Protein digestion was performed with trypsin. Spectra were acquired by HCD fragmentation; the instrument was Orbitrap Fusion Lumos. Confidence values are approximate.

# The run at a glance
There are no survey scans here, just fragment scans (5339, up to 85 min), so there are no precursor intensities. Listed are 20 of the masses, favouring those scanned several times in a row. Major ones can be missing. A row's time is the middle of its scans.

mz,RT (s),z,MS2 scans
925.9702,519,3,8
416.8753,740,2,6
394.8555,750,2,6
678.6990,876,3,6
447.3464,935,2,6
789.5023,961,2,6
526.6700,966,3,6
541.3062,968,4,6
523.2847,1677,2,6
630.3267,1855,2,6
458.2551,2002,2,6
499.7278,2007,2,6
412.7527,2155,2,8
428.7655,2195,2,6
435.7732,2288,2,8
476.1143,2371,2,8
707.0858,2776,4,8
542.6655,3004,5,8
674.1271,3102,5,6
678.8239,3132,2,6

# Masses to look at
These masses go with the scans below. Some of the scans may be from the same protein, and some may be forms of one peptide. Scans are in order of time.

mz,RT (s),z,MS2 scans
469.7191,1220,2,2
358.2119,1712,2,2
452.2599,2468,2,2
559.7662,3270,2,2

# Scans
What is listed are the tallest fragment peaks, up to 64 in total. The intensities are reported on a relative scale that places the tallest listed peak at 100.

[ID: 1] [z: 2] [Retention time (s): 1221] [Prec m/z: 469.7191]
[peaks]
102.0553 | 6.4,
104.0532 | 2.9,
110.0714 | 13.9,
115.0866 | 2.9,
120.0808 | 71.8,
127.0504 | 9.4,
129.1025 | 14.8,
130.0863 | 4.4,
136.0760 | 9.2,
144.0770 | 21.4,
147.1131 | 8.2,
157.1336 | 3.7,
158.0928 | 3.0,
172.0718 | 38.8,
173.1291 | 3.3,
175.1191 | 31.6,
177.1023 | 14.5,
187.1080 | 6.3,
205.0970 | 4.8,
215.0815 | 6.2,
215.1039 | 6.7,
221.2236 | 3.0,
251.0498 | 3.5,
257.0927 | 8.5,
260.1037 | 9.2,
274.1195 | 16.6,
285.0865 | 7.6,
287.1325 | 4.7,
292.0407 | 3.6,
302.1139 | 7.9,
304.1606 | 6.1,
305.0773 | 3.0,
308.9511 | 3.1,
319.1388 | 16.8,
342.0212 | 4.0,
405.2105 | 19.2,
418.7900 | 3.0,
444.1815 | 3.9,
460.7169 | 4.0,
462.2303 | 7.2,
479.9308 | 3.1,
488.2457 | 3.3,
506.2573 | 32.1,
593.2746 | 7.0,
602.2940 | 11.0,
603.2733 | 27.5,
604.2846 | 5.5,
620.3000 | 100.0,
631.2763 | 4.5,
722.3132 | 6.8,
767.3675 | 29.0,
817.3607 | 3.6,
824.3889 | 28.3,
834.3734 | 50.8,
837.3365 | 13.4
Assignment: NGFNTTER (prob. 99%)
Assignments:
- 102.0553: immonium E
- 120.0808: immonium F
- 144.0770: a2
- 158.0928: y1-NH3
- 172.0718: b2
- 175.1191: y1
- 177.1023: internal GF-CO
- 205.0970: internal GF
- 287.1325: y2-NH3
- 302.1139: b3-NH3
- 304.1606: y2
- 319.1388: b3
- 405.2105: y3
- 460.7169: parent-H2O^2+
- 488.2457: y4-H2O
- 506.2573: y4
- 602.2940: y5-H2O
- 603.2733: y5-NH3
- 620.3000: y5
- 767.3675: y6
- 824.3889: y7

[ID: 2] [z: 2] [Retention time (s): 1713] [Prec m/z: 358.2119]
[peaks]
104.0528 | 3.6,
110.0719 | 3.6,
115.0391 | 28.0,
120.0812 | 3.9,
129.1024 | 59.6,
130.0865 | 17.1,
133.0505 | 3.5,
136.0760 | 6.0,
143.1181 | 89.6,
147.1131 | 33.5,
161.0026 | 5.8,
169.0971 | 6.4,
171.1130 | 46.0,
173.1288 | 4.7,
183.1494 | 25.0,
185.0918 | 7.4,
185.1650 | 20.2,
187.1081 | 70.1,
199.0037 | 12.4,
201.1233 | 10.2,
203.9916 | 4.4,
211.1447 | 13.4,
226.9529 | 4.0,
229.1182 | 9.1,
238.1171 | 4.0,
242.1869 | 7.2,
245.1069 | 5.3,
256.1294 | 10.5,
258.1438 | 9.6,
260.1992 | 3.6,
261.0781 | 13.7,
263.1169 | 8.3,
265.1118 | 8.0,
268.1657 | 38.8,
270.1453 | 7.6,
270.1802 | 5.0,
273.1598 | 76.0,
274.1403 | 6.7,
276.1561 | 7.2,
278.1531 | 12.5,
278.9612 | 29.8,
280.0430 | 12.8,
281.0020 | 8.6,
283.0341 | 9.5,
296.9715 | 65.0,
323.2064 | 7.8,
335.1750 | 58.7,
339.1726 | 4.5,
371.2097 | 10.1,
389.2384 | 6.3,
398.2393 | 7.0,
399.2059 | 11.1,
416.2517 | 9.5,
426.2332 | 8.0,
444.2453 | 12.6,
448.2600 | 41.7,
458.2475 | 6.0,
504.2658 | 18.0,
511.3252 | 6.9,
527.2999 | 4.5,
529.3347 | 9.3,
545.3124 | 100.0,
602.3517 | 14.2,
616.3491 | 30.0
Assignment: VAPLGMK (prob. 99%)
Assignments:
- 104.0528: immonium M
- 129.1024: y1-H2O
- 130.0865: y1-NH3
- 143.1181: a2
- 147.1131: y1
- 169.0971: internal AP
- 171.1130: b2
- 183.1494: internal PL-CO
- 211.1447: internal PL
- 268.1657: b3
- 273.1598: y5^2+
- 278.1531: y2
- 335.1750: y3
- 399.2059: internal PLGM
- 448.2600: y4
- 545.3124: y5
- 616.3491: y6

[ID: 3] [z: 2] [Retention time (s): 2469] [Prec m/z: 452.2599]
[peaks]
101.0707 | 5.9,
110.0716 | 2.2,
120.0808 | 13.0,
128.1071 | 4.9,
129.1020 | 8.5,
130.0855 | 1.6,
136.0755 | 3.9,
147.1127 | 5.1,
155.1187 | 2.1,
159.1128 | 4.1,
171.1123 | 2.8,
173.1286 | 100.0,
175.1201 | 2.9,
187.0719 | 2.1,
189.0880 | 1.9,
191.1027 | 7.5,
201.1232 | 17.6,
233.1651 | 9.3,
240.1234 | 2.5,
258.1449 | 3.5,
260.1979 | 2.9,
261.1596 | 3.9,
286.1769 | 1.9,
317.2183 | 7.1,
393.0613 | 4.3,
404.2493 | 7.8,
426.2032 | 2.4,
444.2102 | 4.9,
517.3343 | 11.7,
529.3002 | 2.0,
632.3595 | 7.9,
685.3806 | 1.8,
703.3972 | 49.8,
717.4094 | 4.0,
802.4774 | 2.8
Assignment: TVADLSGLK (prob. 99%)
Assignments:
- 129.1020: y1-H2O
- 130.0855: y1-NH3
- 147.1127: y1
- 171.1123: internal VA
- 173.1286: a2
- 187.0719: internal AD
- 201.1232: b2
- 258.1449: internal LSG
- 260.1979: y2
- 317.2183: y3
- 404.2493: y4
- 517.3343: y5
- 632.3595: y6
- 685.3806: y7-H2O
- 703.3972: y7

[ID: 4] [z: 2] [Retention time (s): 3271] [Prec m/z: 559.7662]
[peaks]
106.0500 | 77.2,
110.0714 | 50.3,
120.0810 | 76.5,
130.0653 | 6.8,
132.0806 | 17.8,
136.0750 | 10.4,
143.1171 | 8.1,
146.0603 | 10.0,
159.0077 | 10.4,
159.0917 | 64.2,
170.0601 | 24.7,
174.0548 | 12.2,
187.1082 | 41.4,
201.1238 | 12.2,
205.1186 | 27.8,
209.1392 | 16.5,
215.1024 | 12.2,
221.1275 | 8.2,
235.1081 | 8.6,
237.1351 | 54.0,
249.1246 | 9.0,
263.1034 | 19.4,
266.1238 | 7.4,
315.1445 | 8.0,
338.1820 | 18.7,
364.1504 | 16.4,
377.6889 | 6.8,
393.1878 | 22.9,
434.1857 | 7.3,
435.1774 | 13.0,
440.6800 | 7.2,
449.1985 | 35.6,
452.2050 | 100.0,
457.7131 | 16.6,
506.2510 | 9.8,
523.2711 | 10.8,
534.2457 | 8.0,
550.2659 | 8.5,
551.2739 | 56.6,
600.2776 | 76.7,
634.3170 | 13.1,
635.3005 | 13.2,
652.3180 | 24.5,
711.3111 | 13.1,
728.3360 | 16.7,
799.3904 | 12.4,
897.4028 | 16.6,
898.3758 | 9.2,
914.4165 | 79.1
Assignment: WQHVTFDVS (prob. 99%)
Assignments:
- 106.0500: y1
- 110.0714: immonium H
- 120.0810: immonium F
- 159.0917: immonium W
- 187.1082: y2-H2O
- 201.1238: internal VT
- 205.1186: y2
- 209.1392: internal HV-CO
- 215.1024: internal DV
- 221.1275: internal TF-CO
- 235.1081: internal FD-CO
- 237.1351: internal HV
- 249.1246: internal TF
- 263.1034: internal FD
- 266.1238: internal QH
- 315.1445: b2
- 338.1820: internal HVT
- 364.1504: internal TFD
- 435.1774: b3-NH3
- 452.2050: b3
- 457.7131: b7^2+
- 534.2457: b4-NH3
- 551.2739: b4
- 634.3170: b5-H2O
- 635.3005: b5-NH3
- 652.3180: b5
- 799.3904: b6
- 914.4165: b7

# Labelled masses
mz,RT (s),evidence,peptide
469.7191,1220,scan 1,NGFNTTER
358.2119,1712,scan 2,VAPLGMK
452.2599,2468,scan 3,TVADLSGLK
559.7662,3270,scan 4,WQHVTFDVS